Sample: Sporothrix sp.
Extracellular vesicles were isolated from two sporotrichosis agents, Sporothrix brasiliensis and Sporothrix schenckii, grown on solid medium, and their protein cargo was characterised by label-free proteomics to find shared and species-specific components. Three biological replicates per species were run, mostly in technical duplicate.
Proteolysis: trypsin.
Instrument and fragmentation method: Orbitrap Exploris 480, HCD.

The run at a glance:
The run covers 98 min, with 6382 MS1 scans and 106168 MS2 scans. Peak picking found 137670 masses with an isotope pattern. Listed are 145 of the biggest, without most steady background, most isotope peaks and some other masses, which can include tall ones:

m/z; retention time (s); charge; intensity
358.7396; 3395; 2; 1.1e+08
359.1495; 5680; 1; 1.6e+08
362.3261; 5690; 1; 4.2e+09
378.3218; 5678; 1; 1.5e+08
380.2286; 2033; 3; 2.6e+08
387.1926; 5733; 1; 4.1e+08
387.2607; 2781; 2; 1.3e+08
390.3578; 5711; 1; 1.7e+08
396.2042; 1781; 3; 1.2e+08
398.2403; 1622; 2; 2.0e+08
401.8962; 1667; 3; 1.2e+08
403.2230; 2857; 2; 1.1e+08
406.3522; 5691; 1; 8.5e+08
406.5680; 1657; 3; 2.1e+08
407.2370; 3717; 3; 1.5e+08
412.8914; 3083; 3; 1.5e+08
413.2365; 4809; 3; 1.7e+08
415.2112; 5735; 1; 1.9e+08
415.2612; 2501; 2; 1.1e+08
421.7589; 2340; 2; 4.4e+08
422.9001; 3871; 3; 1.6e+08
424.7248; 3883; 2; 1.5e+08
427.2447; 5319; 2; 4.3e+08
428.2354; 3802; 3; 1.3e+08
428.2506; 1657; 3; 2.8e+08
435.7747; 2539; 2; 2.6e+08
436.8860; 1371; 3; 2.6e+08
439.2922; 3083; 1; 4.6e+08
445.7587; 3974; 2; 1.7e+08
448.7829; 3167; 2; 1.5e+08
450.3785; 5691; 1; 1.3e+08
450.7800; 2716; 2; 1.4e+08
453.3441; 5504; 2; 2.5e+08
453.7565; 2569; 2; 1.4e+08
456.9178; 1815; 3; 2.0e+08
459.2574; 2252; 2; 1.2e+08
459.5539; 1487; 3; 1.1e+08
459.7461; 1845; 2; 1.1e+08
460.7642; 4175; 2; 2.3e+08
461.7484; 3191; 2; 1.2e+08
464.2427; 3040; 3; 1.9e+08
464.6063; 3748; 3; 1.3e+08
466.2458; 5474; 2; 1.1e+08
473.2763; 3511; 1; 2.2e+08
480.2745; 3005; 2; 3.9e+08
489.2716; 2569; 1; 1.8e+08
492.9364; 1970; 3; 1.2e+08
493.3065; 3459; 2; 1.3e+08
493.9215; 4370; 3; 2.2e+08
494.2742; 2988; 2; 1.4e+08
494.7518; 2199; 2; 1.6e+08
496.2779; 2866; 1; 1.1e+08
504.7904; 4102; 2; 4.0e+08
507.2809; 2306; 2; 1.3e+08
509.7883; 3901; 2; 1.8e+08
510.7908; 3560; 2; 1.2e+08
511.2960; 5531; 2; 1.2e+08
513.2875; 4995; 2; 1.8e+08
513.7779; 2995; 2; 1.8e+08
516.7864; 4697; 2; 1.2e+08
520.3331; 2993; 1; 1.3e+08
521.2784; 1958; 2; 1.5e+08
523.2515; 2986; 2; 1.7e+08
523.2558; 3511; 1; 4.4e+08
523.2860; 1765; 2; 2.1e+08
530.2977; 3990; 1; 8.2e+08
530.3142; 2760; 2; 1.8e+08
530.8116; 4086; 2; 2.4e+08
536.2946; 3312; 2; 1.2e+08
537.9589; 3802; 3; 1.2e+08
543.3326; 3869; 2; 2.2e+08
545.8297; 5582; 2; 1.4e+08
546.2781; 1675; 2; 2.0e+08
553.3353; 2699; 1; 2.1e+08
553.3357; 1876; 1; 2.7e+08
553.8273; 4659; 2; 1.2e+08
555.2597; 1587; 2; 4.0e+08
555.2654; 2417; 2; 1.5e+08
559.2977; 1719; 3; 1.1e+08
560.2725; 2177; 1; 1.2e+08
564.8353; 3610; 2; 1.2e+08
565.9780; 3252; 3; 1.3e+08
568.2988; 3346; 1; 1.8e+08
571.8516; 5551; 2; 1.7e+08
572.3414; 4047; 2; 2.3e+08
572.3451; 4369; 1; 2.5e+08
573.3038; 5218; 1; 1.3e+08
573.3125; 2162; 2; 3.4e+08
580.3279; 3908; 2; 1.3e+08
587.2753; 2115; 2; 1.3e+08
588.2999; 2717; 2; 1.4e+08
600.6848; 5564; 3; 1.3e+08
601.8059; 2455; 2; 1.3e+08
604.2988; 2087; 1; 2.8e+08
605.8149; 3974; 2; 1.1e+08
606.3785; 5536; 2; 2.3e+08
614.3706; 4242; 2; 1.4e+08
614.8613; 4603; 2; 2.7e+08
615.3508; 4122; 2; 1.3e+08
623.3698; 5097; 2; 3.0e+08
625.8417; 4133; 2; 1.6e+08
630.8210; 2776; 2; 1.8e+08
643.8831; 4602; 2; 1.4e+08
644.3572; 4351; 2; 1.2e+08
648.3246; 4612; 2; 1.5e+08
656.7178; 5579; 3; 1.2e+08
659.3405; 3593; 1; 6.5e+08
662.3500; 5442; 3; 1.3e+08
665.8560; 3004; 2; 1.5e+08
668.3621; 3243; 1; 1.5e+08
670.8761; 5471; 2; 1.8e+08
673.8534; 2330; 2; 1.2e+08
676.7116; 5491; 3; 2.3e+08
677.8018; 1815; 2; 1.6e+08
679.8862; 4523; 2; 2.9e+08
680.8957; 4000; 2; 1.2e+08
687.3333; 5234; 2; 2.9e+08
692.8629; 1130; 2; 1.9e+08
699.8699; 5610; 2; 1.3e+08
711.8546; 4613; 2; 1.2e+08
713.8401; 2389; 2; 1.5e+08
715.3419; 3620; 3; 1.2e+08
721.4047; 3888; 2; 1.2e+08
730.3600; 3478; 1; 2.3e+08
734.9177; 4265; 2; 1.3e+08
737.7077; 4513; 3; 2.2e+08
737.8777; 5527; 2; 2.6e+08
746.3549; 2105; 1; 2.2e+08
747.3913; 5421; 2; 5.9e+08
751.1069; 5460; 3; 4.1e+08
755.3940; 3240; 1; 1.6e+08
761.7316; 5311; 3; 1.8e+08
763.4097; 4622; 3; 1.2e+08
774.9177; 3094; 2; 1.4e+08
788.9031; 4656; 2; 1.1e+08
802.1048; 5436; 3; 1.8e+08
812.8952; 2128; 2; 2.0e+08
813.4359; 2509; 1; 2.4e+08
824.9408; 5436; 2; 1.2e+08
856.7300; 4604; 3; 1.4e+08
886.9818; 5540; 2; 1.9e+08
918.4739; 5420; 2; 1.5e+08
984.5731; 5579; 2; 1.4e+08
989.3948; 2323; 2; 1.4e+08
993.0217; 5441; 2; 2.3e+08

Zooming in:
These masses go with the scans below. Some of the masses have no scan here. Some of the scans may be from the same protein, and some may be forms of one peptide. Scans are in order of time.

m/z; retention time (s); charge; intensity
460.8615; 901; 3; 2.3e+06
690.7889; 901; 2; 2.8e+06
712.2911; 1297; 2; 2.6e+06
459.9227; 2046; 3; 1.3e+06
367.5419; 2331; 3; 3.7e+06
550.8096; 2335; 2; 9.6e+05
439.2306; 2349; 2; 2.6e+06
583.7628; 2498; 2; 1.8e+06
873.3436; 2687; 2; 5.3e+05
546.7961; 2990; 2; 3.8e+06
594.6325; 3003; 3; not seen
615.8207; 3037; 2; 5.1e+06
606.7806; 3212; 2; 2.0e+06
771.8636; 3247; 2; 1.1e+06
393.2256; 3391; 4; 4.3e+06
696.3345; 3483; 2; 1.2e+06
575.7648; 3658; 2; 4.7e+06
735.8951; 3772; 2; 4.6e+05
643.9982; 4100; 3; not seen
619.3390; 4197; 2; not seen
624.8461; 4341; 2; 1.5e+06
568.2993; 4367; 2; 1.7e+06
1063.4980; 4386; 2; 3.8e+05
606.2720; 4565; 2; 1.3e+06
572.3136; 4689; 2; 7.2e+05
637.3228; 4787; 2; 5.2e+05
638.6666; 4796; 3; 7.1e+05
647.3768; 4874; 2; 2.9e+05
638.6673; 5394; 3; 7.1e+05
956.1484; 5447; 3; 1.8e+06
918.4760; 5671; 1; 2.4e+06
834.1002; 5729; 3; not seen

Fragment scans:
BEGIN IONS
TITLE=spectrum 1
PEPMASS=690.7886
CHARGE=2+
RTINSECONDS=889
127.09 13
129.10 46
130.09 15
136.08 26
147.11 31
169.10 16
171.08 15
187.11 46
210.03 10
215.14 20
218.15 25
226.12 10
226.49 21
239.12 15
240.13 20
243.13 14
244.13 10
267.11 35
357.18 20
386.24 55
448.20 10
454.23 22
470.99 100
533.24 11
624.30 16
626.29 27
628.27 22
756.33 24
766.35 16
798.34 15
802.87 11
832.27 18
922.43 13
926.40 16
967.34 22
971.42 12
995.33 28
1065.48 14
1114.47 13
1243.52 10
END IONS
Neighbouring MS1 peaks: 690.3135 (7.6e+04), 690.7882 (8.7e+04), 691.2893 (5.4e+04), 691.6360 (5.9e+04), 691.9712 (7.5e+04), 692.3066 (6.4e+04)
Identified fragments:
mz,ion
129.10,y(1)-H2O
130.09,y(1)-NH3
136.08,Y immonium
147.11,y(1)
218.15,y(2)
239.12,a(2)
240.13,internal PAA
267.11,b(2)
386.24,y(4)
766.35,y(7)
832.27,b(7)
967.34,a(8)
995.33,b(8)
1114.47,y(10)
Leading candidate: HEC[Carbamidomethyl]STC[Carbamidomethyl]GYPAAK
Match confidence: 99%
From: Ribosomal protein L37 (RPL37_1, A0ABP0BEU7, Sporothrix eucalyptigena)

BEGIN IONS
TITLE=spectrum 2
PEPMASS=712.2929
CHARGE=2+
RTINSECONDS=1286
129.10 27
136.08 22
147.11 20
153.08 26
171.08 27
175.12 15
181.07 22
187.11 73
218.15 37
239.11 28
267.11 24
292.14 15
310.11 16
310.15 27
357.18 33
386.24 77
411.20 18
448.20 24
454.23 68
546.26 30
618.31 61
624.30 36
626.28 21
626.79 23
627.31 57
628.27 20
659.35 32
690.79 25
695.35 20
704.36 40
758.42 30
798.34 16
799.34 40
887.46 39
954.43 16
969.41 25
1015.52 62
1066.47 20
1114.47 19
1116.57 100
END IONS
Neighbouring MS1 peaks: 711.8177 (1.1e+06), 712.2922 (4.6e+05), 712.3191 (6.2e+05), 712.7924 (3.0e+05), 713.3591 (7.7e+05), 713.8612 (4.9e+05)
Against scan 1, the neutral mass is about 43.01 Da heavier. Recurring here: scan 1's y(1), y(2), y(4) and y(10). Shifted by that mass: scan 1's b(2) to 310.11.
Identified fragments:
mz,ion
129.10,y(1)-H2O
136.08,Y immonium
147.11,y(1)
153.08,a(1)
181.07,b(1)
218.15,y(2)
310.11,b(2)
386.24,y(4)
954.43,y(9)
1114.47,y(10)
Leading candidate: [Carbamyl]-HEC[Carbamidomethyl]STC[Carbamidomethyl]GYPAAK
Match confidence: 85%
Close rivals: another sequence or form (15%)
From: Ribosomal protein L37 (RPL37_1, A0ABP0BEU7, Sporothrix eucalyptigena)

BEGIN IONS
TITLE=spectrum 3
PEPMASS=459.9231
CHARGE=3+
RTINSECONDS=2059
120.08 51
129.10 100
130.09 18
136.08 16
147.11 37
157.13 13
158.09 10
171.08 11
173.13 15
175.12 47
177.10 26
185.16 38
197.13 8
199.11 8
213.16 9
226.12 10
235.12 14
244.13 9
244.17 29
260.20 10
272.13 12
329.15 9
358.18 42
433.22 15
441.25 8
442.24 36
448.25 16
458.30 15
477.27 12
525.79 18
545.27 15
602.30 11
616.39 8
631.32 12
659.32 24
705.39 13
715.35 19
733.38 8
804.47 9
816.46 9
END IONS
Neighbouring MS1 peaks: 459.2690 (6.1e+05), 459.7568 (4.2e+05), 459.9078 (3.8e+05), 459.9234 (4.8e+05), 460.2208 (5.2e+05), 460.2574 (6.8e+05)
Identified fragments:
mz,ion
120.08,F immonium
129.10,y(1)-H2O
130.09,y(1)-NH3
147.11,y(1)
185.16,a(2)
213.16,b(2)
244.17,y(2)
477.27,y(8)++
525.79,y(9)++
616.39,y(5)
816.46,y(7)
Leading candidate: LVDPHAEPFKPK
Match confidence: 95%
From: a variant or close relative of Signal recognition particle 54 kDa protein (SRP54, A0ABP0B2Z4, Sporothrix eucalyptigena)

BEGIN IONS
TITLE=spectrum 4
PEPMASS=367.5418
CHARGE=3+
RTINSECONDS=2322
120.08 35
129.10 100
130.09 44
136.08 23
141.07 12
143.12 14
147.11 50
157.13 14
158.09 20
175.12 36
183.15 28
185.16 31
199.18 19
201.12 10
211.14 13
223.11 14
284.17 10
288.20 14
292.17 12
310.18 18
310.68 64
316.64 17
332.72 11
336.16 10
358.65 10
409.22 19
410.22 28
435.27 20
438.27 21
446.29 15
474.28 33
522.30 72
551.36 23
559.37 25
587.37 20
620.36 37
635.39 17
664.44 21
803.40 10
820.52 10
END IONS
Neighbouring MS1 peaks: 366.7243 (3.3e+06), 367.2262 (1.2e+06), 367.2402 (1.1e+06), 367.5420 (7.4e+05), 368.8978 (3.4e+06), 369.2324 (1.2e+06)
Identified fragments:
mz,ion
129.10,y(1)-H2O
130.09,y(1)-NH3
136.08,Y immonium
147.11,y(1)
199.18,a(2)
284.17,y(2)
803.40,y(6)
Leading candidate: ILADIQYHK
Match confidence: 90%
From: Cell division control protein 3 (CDC3, A0ABP0CBQ8, Sporothrix eucalyptigena)

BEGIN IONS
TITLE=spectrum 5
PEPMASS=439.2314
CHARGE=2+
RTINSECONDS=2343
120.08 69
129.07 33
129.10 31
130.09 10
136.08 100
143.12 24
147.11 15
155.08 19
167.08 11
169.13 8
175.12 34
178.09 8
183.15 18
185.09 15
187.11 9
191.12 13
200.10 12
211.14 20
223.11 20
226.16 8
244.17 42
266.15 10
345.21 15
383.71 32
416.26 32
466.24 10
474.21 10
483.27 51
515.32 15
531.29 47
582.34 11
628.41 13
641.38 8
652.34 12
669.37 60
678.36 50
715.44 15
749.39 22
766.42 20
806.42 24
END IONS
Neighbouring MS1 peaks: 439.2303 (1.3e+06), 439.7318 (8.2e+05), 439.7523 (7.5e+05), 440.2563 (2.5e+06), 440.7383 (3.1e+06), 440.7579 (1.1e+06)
Identified fragments:
mz,ion
120.08,F immonium
129.07,b(2)
175.12,y(1)
200.10,b(3)
266.15,y(4)++
416.26,y(3)
531.29,y(4)
678.36,y(5)
749.39,y(6)
806.42,y(7)
Leading candidate: AGAFDQLR
Match confidence: 99%
From: Signal recognition particle 54 kDa protein (SRP54, A0ABP0B2Z4, Sporothrix eucalyptigena)

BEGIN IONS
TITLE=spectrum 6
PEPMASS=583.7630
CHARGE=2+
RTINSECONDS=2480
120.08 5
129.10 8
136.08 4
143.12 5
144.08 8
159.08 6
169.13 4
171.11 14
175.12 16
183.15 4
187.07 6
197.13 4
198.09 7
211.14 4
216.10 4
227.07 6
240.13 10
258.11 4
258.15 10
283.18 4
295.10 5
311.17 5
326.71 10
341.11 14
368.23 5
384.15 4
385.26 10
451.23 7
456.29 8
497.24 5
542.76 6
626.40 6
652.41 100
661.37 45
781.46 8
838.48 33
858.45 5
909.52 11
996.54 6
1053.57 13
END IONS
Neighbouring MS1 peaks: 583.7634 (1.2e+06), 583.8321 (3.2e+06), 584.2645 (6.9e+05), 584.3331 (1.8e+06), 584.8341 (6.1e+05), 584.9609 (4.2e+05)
Identified fragments:
mz,ion
120.08,F immonium
175.12,y(1)
227.07,b(2)-H2O
341.11,b(4)-H2O
451.23,y(3)
661.37,y(5)
858.45,y(8)-CH4SO
Leading candidate: EDGGM[Oxidation]PLFER
Match confidence: 90%
From: Bax inhibitor family protein (SEPCBS57363_000933, A0ABP0DB98, Sporothrix epigloea)

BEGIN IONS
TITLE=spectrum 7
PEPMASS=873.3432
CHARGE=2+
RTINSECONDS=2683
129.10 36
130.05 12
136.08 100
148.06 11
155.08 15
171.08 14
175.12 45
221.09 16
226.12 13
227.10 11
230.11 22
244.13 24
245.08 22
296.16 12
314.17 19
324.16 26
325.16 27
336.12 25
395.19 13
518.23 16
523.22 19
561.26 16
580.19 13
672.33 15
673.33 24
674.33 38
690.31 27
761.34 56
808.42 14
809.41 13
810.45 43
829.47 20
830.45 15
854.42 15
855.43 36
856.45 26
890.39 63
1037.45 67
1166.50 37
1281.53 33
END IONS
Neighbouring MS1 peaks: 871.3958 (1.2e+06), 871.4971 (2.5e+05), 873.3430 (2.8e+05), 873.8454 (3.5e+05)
Identified fragments:
mz,ion
136.08,Y immonium
175.12,y(1)
221.09,b(2)
245.08,internal DE
336.12,b(3)
561.26,y(4)
580.19,b(5)
690.31,y(5)
761.34,y(6)
890.39,y(7)
1037.45,y(8)
1166.50,y(9)
1281.53,y(10)
Leading candidate: YGDEDEFEAEQEER
Match confidence: 99%
From: FACT complex subunit (SPT16, A0ABP0BH04, Sporothrix eucalyptigena)

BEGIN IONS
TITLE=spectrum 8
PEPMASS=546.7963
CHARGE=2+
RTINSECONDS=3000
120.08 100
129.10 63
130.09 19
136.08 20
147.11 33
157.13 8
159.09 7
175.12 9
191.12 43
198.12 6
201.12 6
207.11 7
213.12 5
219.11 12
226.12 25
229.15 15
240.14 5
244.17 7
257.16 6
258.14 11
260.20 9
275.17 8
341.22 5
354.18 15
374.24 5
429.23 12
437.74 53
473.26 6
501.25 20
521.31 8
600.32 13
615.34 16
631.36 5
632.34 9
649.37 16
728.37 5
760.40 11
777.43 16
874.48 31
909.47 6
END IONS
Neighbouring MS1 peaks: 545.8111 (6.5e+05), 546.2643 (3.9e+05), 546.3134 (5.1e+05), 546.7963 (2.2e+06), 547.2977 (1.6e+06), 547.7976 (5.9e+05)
Identified fragments:
mz,ion
120.08,F immonium
129.10,y(1)-H2O
130.09,y(1)-NH3
147.11,y(1)
191.12,a(2)
198.12,internal PQ-CO
219.11,b(2)
226.12,internal PQ
257.16,y(2)-H2O
258.14,y(2)-NH3
275.17,y(2)
354.18,internal PQQ
374.24,y(3)
429.23,y(7)-NH3++
437.74,y(7)++
473.26,y(8)++
501.25,internal PQQF
521.31,y(4)
600.32,internal PQQFV
632.34,y(5)-NH3
649.37,y(5)
728.37,internal PQQFVQ
760.40,y(6)-NH3
777.43,y(6)
874.48,y(7)
Leading candidate: FAPQQFVQK
Match confidence: 99%
From: Signal recognition particle 54 kDa protein (SRP54, A0ABP0B2Z4, Sporothrix eucalyptigena)

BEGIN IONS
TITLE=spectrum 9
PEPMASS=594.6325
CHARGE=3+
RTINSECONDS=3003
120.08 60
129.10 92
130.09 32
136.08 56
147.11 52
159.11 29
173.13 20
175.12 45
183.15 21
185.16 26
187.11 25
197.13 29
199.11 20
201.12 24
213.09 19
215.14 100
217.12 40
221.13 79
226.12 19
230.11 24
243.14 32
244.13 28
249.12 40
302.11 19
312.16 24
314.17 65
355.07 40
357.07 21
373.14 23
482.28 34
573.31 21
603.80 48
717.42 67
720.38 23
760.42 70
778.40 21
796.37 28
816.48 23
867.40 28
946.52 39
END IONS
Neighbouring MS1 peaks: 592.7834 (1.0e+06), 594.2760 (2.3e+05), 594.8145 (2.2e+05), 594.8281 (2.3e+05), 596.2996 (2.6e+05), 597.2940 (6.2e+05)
Identified fragments:
mz,ion
120.08,F immonium
136.08,Y immonium
175.12,y(1)
221.13,a(2)
249.12,b(2)
312.16,internal VDP
603.80,y(10)++
796.37,y(6)
867.40,y(7)
Leading candidate: TFLVDPNKAQESNYR
Match confidence: 90%
From: FACT complex subunit (SPT16, A0ABP0BH04, Sporothrix eucalyptigena)

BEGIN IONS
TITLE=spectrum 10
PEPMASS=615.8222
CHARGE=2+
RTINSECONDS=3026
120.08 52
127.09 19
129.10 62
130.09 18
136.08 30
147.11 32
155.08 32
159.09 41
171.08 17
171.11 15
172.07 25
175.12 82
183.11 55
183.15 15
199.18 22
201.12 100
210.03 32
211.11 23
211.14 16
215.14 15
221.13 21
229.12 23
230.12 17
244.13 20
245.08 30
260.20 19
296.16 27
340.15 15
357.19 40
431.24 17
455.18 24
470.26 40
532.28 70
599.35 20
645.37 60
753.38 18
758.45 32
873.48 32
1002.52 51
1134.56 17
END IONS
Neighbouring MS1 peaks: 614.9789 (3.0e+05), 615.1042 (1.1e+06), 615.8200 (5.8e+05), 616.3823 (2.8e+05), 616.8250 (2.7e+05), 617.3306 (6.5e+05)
Identified fragments:
mz,ion
175.12,y(1)
201.12,a(2)
211.11,b(2)-H2O
215.14,internal LT
229.12,b(2)
230.12,internal TQ
245.08,internal ED
340.15,b(3)-H2O
431.24,y(3)
455.18,b(4)-H2O
532.28,y(4)
645.37,y(5)
758.45,y(6)
873.48,y(7)
1002.52,y(8)
Leading candidate: EVEDLLTQQR
Match confidence: 99%
From: Signal recognition particle 54 kDa protein (SRP54, A0ABP0B2Z4, Sporothrix eucalyptigena)

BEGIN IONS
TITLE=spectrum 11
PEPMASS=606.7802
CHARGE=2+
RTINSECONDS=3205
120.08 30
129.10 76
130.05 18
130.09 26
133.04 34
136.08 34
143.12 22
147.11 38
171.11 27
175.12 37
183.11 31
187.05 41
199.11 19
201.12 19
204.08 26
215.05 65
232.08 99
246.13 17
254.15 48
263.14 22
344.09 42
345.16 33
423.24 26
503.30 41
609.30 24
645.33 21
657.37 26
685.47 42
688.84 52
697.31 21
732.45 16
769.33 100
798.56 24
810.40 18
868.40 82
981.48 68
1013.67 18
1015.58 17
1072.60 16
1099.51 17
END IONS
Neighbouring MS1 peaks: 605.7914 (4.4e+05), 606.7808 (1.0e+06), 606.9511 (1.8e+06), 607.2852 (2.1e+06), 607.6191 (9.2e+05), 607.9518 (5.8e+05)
Identified fragments:
mz,ion
120.08,F immonium
133.04,C(cam) immonium
175.12,y(1)
204.08,a(2)
232.08,b(2)
345.16,b(3)
423.24,y(3)
609.30,y(5)
769.33,y(6)
868.40,y(7)
981.48,y(8)
Leading candidate: AC[Carbamidomethyl]LVC[Carbamidomethyl]ADTFR
Match confidence: 99%
From: Signal recognition particle 54 kDa protein (SRP54, A0ABP0B2Z4, Sporothrix eucalyptigena)

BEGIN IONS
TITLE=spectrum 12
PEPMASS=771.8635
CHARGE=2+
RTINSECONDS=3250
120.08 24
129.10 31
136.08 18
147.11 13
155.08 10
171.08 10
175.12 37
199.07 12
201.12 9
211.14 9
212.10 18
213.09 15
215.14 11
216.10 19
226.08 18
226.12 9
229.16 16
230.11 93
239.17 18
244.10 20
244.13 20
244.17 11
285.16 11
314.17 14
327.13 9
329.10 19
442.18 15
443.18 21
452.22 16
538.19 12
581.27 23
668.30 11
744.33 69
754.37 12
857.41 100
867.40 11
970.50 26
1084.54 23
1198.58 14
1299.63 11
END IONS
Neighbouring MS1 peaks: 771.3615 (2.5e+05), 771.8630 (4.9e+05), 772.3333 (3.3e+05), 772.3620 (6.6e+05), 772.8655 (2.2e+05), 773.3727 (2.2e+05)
Identified fragments:
mz,ion
136.08,Y immonium
175.12,y(1)
216.10,a(2)
226.08,b(2)-H2O
327.13,b(3)-H2O
452.22,y(3)
581.27,y(4)
668.30,b(6)-H2O
744.33,y(5)
857.41,y(6)
970.50,y(7)
1084.54,y(8)
1198.58,y(9)
1299.63,y(10)
Leading candidate: ENTNNILYENYR
Match confidence: 99%
From: Cell division control protein 3 (CDC3, A0ABP0CBQ8, Sporothrix eucalyptigena)

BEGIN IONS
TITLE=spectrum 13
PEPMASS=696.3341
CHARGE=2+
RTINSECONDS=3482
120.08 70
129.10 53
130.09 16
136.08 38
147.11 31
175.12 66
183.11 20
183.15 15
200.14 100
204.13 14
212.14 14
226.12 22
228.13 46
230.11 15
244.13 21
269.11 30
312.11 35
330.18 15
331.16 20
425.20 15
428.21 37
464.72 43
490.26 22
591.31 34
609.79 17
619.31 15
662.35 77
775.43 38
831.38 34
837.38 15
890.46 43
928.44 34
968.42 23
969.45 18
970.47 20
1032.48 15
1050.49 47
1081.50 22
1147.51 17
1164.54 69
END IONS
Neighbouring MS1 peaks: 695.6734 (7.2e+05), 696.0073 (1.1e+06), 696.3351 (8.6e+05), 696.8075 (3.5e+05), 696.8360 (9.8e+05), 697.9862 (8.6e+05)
Identified fragments:
mz,ion
175.12,y(1)
200.14,a(2)
228.13,b(2)
490.26,y(4)
591.31,y(5)
662.35,y(6)
775.43,y(7)
890.46,y(8)
1032.48,y(9)-H2O
1050.49,y(9)
1147.51,y(10)-NH3
1164.54,y(10)
Leading candidate: NLNC[Carbamidomethyl]DIATSLDR
Match confidence: 99%
From: hydroxymethylglutaryl-CoA lyase (SEPCBS119000_000880, A0ABP0D7N6, Sporothrix epigloea)

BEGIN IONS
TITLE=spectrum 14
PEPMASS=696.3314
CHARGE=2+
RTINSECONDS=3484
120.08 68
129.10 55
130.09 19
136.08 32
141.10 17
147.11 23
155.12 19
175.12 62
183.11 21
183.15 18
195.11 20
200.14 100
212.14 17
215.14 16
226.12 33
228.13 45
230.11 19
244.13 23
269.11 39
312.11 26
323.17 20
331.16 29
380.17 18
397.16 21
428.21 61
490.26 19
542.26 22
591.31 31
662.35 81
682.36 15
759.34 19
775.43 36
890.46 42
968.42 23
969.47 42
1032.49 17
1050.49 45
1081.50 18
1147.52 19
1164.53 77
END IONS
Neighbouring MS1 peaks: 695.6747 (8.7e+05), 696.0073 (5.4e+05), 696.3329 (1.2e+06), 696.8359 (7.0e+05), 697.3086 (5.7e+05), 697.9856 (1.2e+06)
The same precursor as scan 13 and at about the same time. Shared peaks include scan 13's y(1), y(4), y(5), y(6), y(7), y(8), y(9) and y(10).
Identified fragments:
mz,ion
175.12,y(1)
200.14,a(2)
228.13,b(2)
490.26,y(4)
591.31,y(5)
662.35,y(6)
775.43,y(7)
890.46,y(8)
1032.49,y(9)-H2O
1050.49,y(9)
1147.52,y(10)-NH3
1164.53,y(10)
Leading candidate: NLNC[Carbamidomethyl]DIATSLDR
Match confidence: 99%
From: hydroxymethylglutaryl-CoA lyase (SEPCBS119000_000880, A0ABP0D7N6, Sporothrix epigloea)

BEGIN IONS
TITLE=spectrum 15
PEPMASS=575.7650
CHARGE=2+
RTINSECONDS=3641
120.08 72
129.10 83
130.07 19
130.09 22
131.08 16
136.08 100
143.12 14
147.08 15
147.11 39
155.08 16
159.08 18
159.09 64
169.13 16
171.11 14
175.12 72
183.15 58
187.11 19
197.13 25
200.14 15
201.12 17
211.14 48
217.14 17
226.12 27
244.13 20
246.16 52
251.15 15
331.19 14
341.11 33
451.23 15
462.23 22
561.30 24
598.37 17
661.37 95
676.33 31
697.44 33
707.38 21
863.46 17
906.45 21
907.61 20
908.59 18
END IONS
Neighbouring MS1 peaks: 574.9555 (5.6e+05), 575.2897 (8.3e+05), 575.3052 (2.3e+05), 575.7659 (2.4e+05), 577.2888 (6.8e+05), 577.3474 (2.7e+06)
Relative to scan 6, this peptide measures about 16.00 Da lighter. Shared peaks include scan 6's y(1), y(3) and y(5).
Identified fragments:
mz,ion
120.08,F immonium
175.12,y(1)
341.11,b(4)-H2O
451.23,y(3)
661.37,y(5)
906.45,y(8)
Leading candidate: EDGGMPLFER
Match confidence: 90%
From: Bax inhibitor family protein (SEPCBS57363_000933, A0ABP0DB98, Sporothrix epigloea)

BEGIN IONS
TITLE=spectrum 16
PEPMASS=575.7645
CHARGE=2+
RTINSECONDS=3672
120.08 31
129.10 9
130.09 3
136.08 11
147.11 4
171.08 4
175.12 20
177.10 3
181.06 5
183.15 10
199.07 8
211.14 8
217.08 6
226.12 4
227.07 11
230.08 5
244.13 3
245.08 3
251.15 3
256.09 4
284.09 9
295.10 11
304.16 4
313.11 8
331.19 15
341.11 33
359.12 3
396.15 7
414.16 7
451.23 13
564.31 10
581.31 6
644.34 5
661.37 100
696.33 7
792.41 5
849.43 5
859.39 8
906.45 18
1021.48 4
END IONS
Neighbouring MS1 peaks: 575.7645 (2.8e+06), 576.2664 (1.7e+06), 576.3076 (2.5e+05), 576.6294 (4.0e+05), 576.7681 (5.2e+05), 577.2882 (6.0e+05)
Same precursor as scan 15. Shared peaks include that scan's y(1), y(3), y(5) and y(8).
Identified fragments:
mz,ion
120.08,F immonium
175.12,y(1)
183.15,internal PL-CO
211.14,internal PL
217.08,a(2)
227.07,b(2)-H2O
230.08,internal DGG
245.08,b(2)
284.09,b(3)-H2O
304.16,y(2)
331.19,y(5)++
341.11,b(4)-H2O
359.12,b(4)
451.23,y(3)
564.31,y(4)
644.34,y(5)-NH3
661.37,y(5)
792.41,y(6)
849.43,y(7)
906.45,y(8)
1021.48,y(9)
Leading candidate: EDGGMPLFER
Match confidence: 99%
From: Bax inhibitor family protein (SEPCBS57363_000933, A0ABP0DB98, Sporothrix epigloea)

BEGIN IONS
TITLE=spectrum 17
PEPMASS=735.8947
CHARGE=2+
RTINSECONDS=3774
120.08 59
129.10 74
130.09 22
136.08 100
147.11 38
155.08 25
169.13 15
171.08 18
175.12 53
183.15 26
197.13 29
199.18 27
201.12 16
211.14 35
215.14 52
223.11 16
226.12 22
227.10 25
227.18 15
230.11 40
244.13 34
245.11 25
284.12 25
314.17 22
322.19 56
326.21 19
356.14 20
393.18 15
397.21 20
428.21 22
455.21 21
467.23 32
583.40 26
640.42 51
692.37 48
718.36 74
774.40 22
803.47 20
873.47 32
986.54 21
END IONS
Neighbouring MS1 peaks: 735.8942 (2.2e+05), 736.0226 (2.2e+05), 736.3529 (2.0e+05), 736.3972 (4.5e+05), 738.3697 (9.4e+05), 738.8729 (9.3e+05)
Identified fragments:
mz,ion
129.10,y(1)-H2O
130.09,y(1)-NH3
147.11,y(1)
215.14,a(2)
467.23,b(5)-H2O
774.40,y(7)
873.47,y(8)
986.54,y(9)
Leading candidate: EIGNALVEADVNVK
Match confidence: 90%
From: Signal recognition particle 54 kDa protein (SRP54, A0ABP0B2Z4, Sporothrix eucalyptigena)

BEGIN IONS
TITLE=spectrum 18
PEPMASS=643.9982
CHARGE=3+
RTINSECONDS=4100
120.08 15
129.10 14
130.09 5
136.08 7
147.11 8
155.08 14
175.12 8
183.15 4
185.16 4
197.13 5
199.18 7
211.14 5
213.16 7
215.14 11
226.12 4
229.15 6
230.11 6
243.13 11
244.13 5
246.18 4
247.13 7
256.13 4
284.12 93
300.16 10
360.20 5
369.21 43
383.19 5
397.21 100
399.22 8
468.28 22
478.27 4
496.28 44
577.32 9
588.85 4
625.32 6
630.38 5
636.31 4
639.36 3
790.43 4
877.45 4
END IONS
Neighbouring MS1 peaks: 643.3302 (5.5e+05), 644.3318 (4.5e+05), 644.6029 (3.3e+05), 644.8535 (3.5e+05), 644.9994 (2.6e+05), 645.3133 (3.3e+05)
Identified fragments:
mz,ion
129.10,y(1)-H2O
130.09,y(1)-NH3
147.11,y(1)
199.18,a(2)
Leading candidate: LLGM[Oxidation]GDM[Oxidation]AGLVEHVQSLK
Match confidence: 60%
Close rivals: another sequence or form (40%)
From: Signal recognition particle 54 kDa protein (SRP54, A0ABP0B2Z4, Sporothrix eucalyptigena), if the peptide is right

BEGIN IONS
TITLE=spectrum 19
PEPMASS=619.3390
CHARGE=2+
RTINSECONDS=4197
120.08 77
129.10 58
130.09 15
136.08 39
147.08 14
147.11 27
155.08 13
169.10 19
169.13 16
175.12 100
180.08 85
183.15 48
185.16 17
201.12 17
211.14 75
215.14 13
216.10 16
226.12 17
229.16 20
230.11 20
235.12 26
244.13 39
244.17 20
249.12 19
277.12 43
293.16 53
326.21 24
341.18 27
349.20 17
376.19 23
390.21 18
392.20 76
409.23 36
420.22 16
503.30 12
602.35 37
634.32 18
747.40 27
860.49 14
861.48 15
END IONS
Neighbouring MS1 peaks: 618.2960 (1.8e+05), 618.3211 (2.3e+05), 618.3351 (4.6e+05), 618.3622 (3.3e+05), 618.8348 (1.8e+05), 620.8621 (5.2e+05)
Identified fragments:
mz,ion
120.08,F immonium
175.12,y(1)
249.12,a(2)
277.12,b(2)
376.19,b(3)
420.22,y(4)
634.32,y(6)
747.40,y(7)
860.49,y(8)
Leading candidate: FEVIIVDTSGR picked at isotope +2
Match confidence: 99%
From: Signal recognition particle 54 kDa protein (SRP54, A0ABP0B2Z4, Sporothrix eucalyptigena)

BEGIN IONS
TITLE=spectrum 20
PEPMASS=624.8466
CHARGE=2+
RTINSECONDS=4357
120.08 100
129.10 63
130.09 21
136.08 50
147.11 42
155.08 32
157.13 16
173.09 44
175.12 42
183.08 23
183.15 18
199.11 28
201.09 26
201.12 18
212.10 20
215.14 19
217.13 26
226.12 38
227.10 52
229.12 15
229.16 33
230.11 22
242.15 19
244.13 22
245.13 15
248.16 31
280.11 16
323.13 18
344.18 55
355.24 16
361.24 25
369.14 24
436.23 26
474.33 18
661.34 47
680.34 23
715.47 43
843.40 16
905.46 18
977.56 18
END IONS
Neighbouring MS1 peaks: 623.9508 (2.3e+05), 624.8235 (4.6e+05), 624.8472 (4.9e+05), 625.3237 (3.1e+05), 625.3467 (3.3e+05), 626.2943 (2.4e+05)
Identified fragments:
mz,ion
120.08,F immonium
129.10,y(1)-H2O
130.09,y(1)-NH3
147.11,y(1)
173.09,a(2)
183.08,b(2)-H2O
201.09,b(2)
242.15,internal GAI
244.13,a(3)
248.16,y(2)
355.24,internal GAII
361.24,y(3)
369.14,b(4)-H2O
474.33,y(4)
715.47,y(7)
977.56,y(9)
Leading candidate: EAADFGAIIITK
Match confidence: 99%
From: Signal recognition particle 54 kDa protein (SRP54, A0ABP0B2Z4, Sporothrix eucalyptigena)

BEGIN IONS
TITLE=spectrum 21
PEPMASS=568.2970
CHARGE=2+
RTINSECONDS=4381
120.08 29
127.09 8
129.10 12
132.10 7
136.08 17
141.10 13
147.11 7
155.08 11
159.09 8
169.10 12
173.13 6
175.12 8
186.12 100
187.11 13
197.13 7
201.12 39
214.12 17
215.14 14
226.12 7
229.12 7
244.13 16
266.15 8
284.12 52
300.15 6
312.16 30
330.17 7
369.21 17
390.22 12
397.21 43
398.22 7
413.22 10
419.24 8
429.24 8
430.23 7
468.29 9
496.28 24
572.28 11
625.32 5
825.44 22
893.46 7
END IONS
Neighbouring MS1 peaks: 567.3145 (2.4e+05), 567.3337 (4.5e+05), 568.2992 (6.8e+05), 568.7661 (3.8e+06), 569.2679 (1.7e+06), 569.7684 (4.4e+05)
Identified fragments:
mz,ion
120.08,F immonium
175.12,y(1)
215.14,a(2)
300.15,b(3)
419.24,y(3)
893.46,y(8)
Leading candidate: EIGFNGVPFR
Match confidence: 50%
Close rivals: another sequence or form (50%)
From: FACT complex subunit (SPT16, A0ABP0BH04, Sporothrix eucalyptigena), if the peptide is right

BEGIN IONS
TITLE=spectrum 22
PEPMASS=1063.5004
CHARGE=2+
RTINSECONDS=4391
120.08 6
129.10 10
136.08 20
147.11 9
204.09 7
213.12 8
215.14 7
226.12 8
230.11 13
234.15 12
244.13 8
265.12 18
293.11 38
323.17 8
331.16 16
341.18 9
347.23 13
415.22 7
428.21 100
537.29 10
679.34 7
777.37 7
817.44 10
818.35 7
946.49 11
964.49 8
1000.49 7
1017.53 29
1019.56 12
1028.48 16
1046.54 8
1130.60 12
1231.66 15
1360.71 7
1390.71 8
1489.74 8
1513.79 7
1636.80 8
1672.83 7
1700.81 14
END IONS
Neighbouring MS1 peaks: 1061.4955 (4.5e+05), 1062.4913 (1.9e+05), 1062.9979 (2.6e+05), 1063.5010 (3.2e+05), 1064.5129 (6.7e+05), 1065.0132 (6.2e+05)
Identified fragments:
mz,ion
129.10,y(1)-H2O
136.08,Y immonium
147.11,y(1)
234.15,y(2)
265.12,a(2)
293.11,b(2)
347.23,y(3)
415.22,internal ETIA
428.21,internal IAEN
817.44,y(7)
946.49,y(8)
1000.49,y(9)-NH3
1017.53,y(9)
1130.60,y(10)
1231.66,y(11)
1360.71,y(12)
1489.74,y(13)
Leading candidate: YELDDEETIAENNEILSK picked at isotope +1
Match confidence: 99%
From: Cell division control protein 3 (CDC3, A0ABP0CBQ8, Sporothrix eucalyptigena)

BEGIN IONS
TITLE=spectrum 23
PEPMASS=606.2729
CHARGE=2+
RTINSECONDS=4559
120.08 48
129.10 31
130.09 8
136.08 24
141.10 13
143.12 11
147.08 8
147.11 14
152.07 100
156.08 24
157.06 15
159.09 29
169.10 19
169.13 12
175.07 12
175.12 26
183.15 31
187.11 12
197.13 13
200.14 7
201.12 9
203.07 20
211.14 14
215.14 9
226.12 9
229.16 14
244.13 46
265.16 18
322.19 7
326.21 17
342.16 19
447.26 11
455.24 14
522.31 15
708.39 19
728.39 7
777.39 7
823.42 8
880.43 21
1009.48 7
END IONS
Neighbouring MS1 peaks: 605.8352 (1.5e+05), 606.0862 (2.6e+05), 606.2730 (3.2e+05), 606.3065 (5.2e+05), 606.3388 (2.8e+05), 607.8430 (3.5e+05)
Identified fragments:
mz,ion
120.08,F immonium
159.09,W immonium
175.07,a(2)
175.12,y(1)
203.07,b(2)
522.31,y(4)
708.39,y(5)
823.42,y(6)
880.43,y(7)
1009.48,y(8)
Leading candidate: SDEGDWSFLR
Match confidence: 99%
From: FACT complex subunit (SPT16, A0ABP0BH04, Sporothrix eucalyptigena)

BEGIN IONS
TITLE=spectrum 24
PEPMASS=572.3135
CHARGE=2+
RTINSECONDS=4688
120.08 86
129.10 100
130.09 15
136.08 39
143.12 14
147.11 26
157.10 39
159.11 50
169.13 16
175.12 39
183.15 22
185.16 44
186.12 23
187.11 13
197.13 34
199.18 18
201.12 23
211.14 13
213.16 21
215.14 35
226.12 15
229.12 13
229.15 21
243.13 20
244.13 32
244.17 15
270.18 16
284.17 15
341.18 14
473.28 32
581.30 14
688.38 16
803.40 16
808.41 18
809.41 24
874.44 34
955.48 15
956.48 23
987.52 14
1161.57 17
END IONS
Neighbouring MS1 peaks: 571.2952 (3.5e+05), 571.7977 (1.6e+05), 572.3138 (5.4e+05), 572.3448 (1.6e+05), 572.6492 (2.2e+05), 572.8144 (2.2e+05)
Against scan 4, this peptide measures about 43.01 Da heavier. Shared peaks include scan 4's y(1), y(2) and y(6).
Identified fragments:
mz,ion
129.10,a(1)
130.09,y(1)-NH3
136.08,Y immonium
147.11,y(1)
157.10,b(1)
270.18,b(2)
284.17,y(2)
688.38,y(5)
803.40,y(6)
874.44,y(7)
987.52,y(8)
Leading candidate: [Carbamyl]-ILADIQYHK
Match confidence: 85%
Close rivals: another sequence or form (15%)
From: Cell division control protein 3 (CDC3, A0ABP0CBQ8, Sporothrix eucalyptigena)

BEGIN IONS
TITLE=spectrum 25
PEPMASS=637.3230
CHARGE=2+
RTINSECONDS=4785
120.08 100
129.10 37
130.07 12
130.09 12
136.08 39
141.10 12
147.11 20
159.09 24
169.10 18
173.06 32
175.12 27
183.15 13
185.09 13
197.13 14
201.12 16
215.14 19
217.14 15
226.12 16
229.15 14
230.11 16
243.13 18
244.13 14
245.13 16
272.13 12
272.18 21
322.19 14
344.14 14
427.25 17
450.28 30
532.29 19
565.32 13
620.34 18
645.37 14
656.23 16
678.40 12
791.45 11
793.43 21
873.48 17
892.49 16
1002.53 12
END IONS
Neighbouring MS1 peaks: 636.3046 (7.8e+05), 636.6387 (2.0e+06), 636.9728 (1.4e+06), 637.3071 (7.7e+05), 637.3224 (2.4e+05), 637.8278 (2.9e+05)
Relative to scan 10, this peptide measures about 43.00 Da heavier. Shared peaks include that scan's y(1), y(4), y(5), y(7) and y(8). Shifted by that mass: that scan's b(2) to 272.13.
Identified fragments:
mz,ion
173.06,b(1)
175.12,y(1)
244.13,a(2)
272.13,b(2)
532.29,y(4)
645.37,y(5)
873.48,y(7)
1002.53,y(8)
Leading candidate: [Carbamyl]-EVEDLLTQQR
Match confidence: 90%
From: Signal recognition particle 54 kDa protein (SRP54, A0ABP0B2Z4, Sporothrix eucalyptigena)

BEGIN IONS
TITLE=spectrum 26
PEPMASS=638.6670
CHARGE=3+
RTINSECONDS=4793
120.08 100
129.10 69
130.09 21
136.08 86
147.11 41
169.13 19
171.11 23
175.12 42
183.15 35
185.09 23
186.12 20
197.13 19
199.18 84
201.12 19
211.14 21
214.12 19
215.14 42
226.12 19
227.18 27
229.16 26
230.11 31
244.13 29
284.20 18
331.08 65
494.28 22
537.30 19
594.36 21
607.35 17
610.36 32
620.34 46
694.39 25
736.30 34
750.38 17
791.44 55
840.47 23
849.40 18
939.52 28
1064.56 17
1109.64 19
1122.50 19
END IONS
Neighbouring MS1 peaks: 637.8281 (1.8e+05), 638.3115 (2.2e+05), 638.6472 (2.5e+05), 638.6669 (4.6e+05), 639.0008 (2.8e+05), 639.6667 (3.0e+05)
Identified fragments:
mz,ion
129.10,y(1)-H2O
130.09,y(1)-NH3
147.11,y(1)
199.18,a(2)
227.18,b(2)
284.20,b(3)
694.39,y(6)-NH3
750.38,y(14)++
840.47,y(7)
939.52,y(8)
1109.64,y(10)
Leading candidate: LLGMGDM[Oxidation]AGLVEHVQSLK
Match confidence: 90%
From: Signal recognition particle 54 kDa protein (SRP54, A0ABP0B2Z4, Sporothrix eucalyptigena)

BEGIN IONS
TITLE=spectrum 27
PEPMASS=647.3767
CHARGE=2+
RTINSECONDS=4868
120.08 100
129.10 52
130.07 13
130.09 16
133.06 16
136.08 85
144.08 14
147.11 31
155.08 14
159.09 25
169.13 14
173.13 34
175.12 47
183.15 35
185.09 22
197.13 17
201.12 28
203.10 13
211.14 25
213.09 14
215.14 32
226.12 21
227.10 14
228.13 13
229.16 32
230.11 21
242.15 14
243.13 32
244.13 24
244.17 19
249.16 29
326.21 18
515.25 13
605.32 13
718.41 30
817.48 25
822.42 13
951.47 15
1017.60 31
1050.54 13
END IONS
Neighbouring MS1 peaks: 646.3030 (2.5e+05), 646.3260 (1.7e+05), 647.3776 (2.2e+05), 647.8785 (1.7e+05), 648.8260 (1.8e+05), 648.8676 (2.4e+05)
Identified fragments:
mz,ion
136.08,Y immonium
175.12,y(1)
249.16,a(2)
605.32,y(5)
718.41,y(6)
817.48,y(7)
1017.60,y(9)
Leading candidate: LYSLVITDTIR
Match confidence: 99%
From: FACT complex subunit (SPT16, A0ABP0BH04, Sporothrix eucalyptigena)

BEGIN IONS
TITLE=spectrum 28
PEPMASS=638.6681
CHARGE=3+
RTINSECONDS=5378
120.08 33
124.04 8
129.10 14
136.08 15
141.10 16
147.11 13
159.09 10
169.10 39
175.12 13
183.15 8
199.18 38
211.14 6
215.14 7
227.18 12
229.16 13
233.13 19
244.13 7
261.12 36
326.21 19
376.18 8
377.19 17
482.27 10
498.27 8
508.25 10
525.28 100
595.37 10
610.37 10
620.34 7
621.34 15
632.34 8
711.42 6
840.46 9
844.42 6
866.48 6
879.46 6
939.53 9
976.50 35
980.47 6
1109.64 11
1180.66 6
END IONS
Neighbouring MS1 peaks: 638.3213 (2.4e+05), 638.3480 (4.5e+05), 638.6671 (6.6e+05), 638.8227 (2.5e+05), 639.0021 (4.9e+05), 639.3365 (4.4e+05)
Identified fragments:
mz,ion
129.10,y(1)-H2O
147.11,y(1)
199.18,a(2)
227.18,b(2)
711.42,y(6)
840.46,y(7)
844.42,y(16)++
939.53,y(8)
1109.64,y(10)
1180.66,y(11)
Leading candidate: LLGM[Oxidation]GDMAGLVEHVQSLK
Match confidence: 50%
Close rivals: LLGMGDM[Oxidation]AGLVEHVQSLK (40%)
From: Signal recognition particle 54 kDa protein (SRP54, A0ABP0B2Z4, Sporothrix eucalyptigena)

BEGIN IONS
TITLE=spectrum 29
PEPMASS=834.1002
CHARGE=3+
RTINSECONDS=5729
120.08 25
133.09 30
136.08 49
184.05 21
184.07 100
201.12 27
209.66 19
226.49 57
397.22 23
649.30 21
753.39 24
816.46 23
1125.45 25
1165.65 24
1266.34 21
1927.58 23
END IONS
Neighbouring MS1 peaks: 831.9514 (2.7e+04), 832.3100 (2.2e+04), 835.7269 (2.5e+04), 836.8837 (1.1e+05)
Identified fragments: -
Leading candidate: unassigned

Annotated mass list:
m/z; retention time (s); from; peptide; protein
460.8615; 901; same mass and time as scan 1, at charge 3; HEC[Carbamidomethyl]STC[Carbamidomethyl]GYPAAK; Ribosomal protein L37 (A0ABP0BEU7)
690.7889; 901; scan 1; HEC[Carbamidomethyl]STC[Carbamidomethyl]GYPAAK; Ribosomal protein L37 (A0ABP0BEU7)
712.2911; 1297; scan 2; [Carbamyl]-HEC[Carbamidomethyl]STC[Carbamidomethyl]GYPAAK; Ribosomal protein L37 (A0ABP0BEU7)
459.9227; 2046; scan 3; LVDPHAEPFKPK; a variant or close relative of SRP54
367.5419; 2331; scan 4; ILADIQYHK; CDC3
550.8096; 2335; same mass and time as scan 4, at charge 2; ILADIQYHK; CDC3
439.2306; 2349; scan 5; AGAFDQLR; SRP54
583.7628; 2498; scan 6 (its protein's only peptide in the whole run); EDGGM[Oxidation]PLFER; Bax inhibitor family protein (A0ABP0DB98) (rests on one peptide)
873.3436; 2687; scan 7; YGDEDEFEAEQEER; SPT16
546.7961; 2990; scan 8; FAPQQFVQK; SRP54
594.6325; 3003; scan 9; TFLVDPNKAQESNYR; SPT16
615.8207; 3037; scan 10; EVEDLLTQQR; SRP54
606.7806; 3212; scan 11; AC[Carbamidomethyl]LVC[Carbamidomethyl]ADTFR; SRP54
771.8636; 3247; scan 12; ENTNNILYENYR; CDC3
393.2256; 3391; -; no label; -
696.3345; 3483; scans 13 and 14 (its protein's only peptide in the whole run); NLNC[Carbamidomethyl]DIATSLDR; hydroxymethylglutaryl-CoA lyase (A0ABP0D7N6) (rests on one peptide)
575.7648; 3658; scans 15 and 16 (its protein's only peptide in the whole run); EDGGMPLFER; Bax inhibitor family protein (A0ABP0DB98) (rests on one peptide)
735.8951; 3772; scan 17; EIGNALVEADVNVK; SRP54
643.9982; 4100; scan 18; LLGM[Oxidation]GDM[Oxidation]AGLVEHVQSLK (uncertain); SRP54, if the peptide is right
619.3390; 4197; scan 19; FEVIIVDTSGR picked at isotope +2; SRP54
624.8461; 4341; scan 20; EAADFGAIIITK; SRP54
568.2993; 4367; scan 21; EIGFNGVPFR (only a guess); SPT16, if the peptide is right
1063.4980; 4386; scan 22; YELDDEETIAENNEILSK picked at isotope +1; CDC3
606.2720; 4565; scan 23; SDEGDWSFLR; SPT16
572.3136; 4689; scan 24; [Carbamyl]-ILADIQYHK; CDC3
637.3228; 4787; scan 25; [Carbamyl]-EVEDLLTQQR; SRP54
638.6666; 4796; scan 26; LLGMGDM[Oxidation]AGLVEHVQSLK; SRP54
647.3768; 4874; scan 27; LYSLVITDTIR; SPT16
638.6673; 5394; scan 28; LLGM[Oxidation]GDMAGLVEHVQSLK (site uncertain); SRP54
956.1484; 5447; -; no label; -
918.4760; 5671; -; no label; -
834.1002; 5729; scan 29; no label; -

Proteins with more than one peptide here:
- Scans 3, 5, 8, 10, 11, 17, 19, 20, 25, 26 and 28: 9 peptides of Signal recognition particle 54 kDa protein (SRP54, A0ABP0B2Z4, Sporothrix eucalyptigena) or of its close relatives. Scan 18 may belong here too.
- Scans 4, 12, 22 and 24: 3 peptides of Cell division control protein 3 (CDC3, A0ABP0CBQ8, Sporothrix eucalyptigena). These scans cover residues 367-375, 384-401 and 458-469 of its 577 residues.
- Scans 7, 9, 23 and 27: 4 peptides of FACT complex subunit (SPT16, A0ABP0BH04, Sporothrix eucalyptigena). These scans cover residues 303-317, 412-422, 580-589 and 774-787 of its 1033 residues. Scan 21 may belong here too.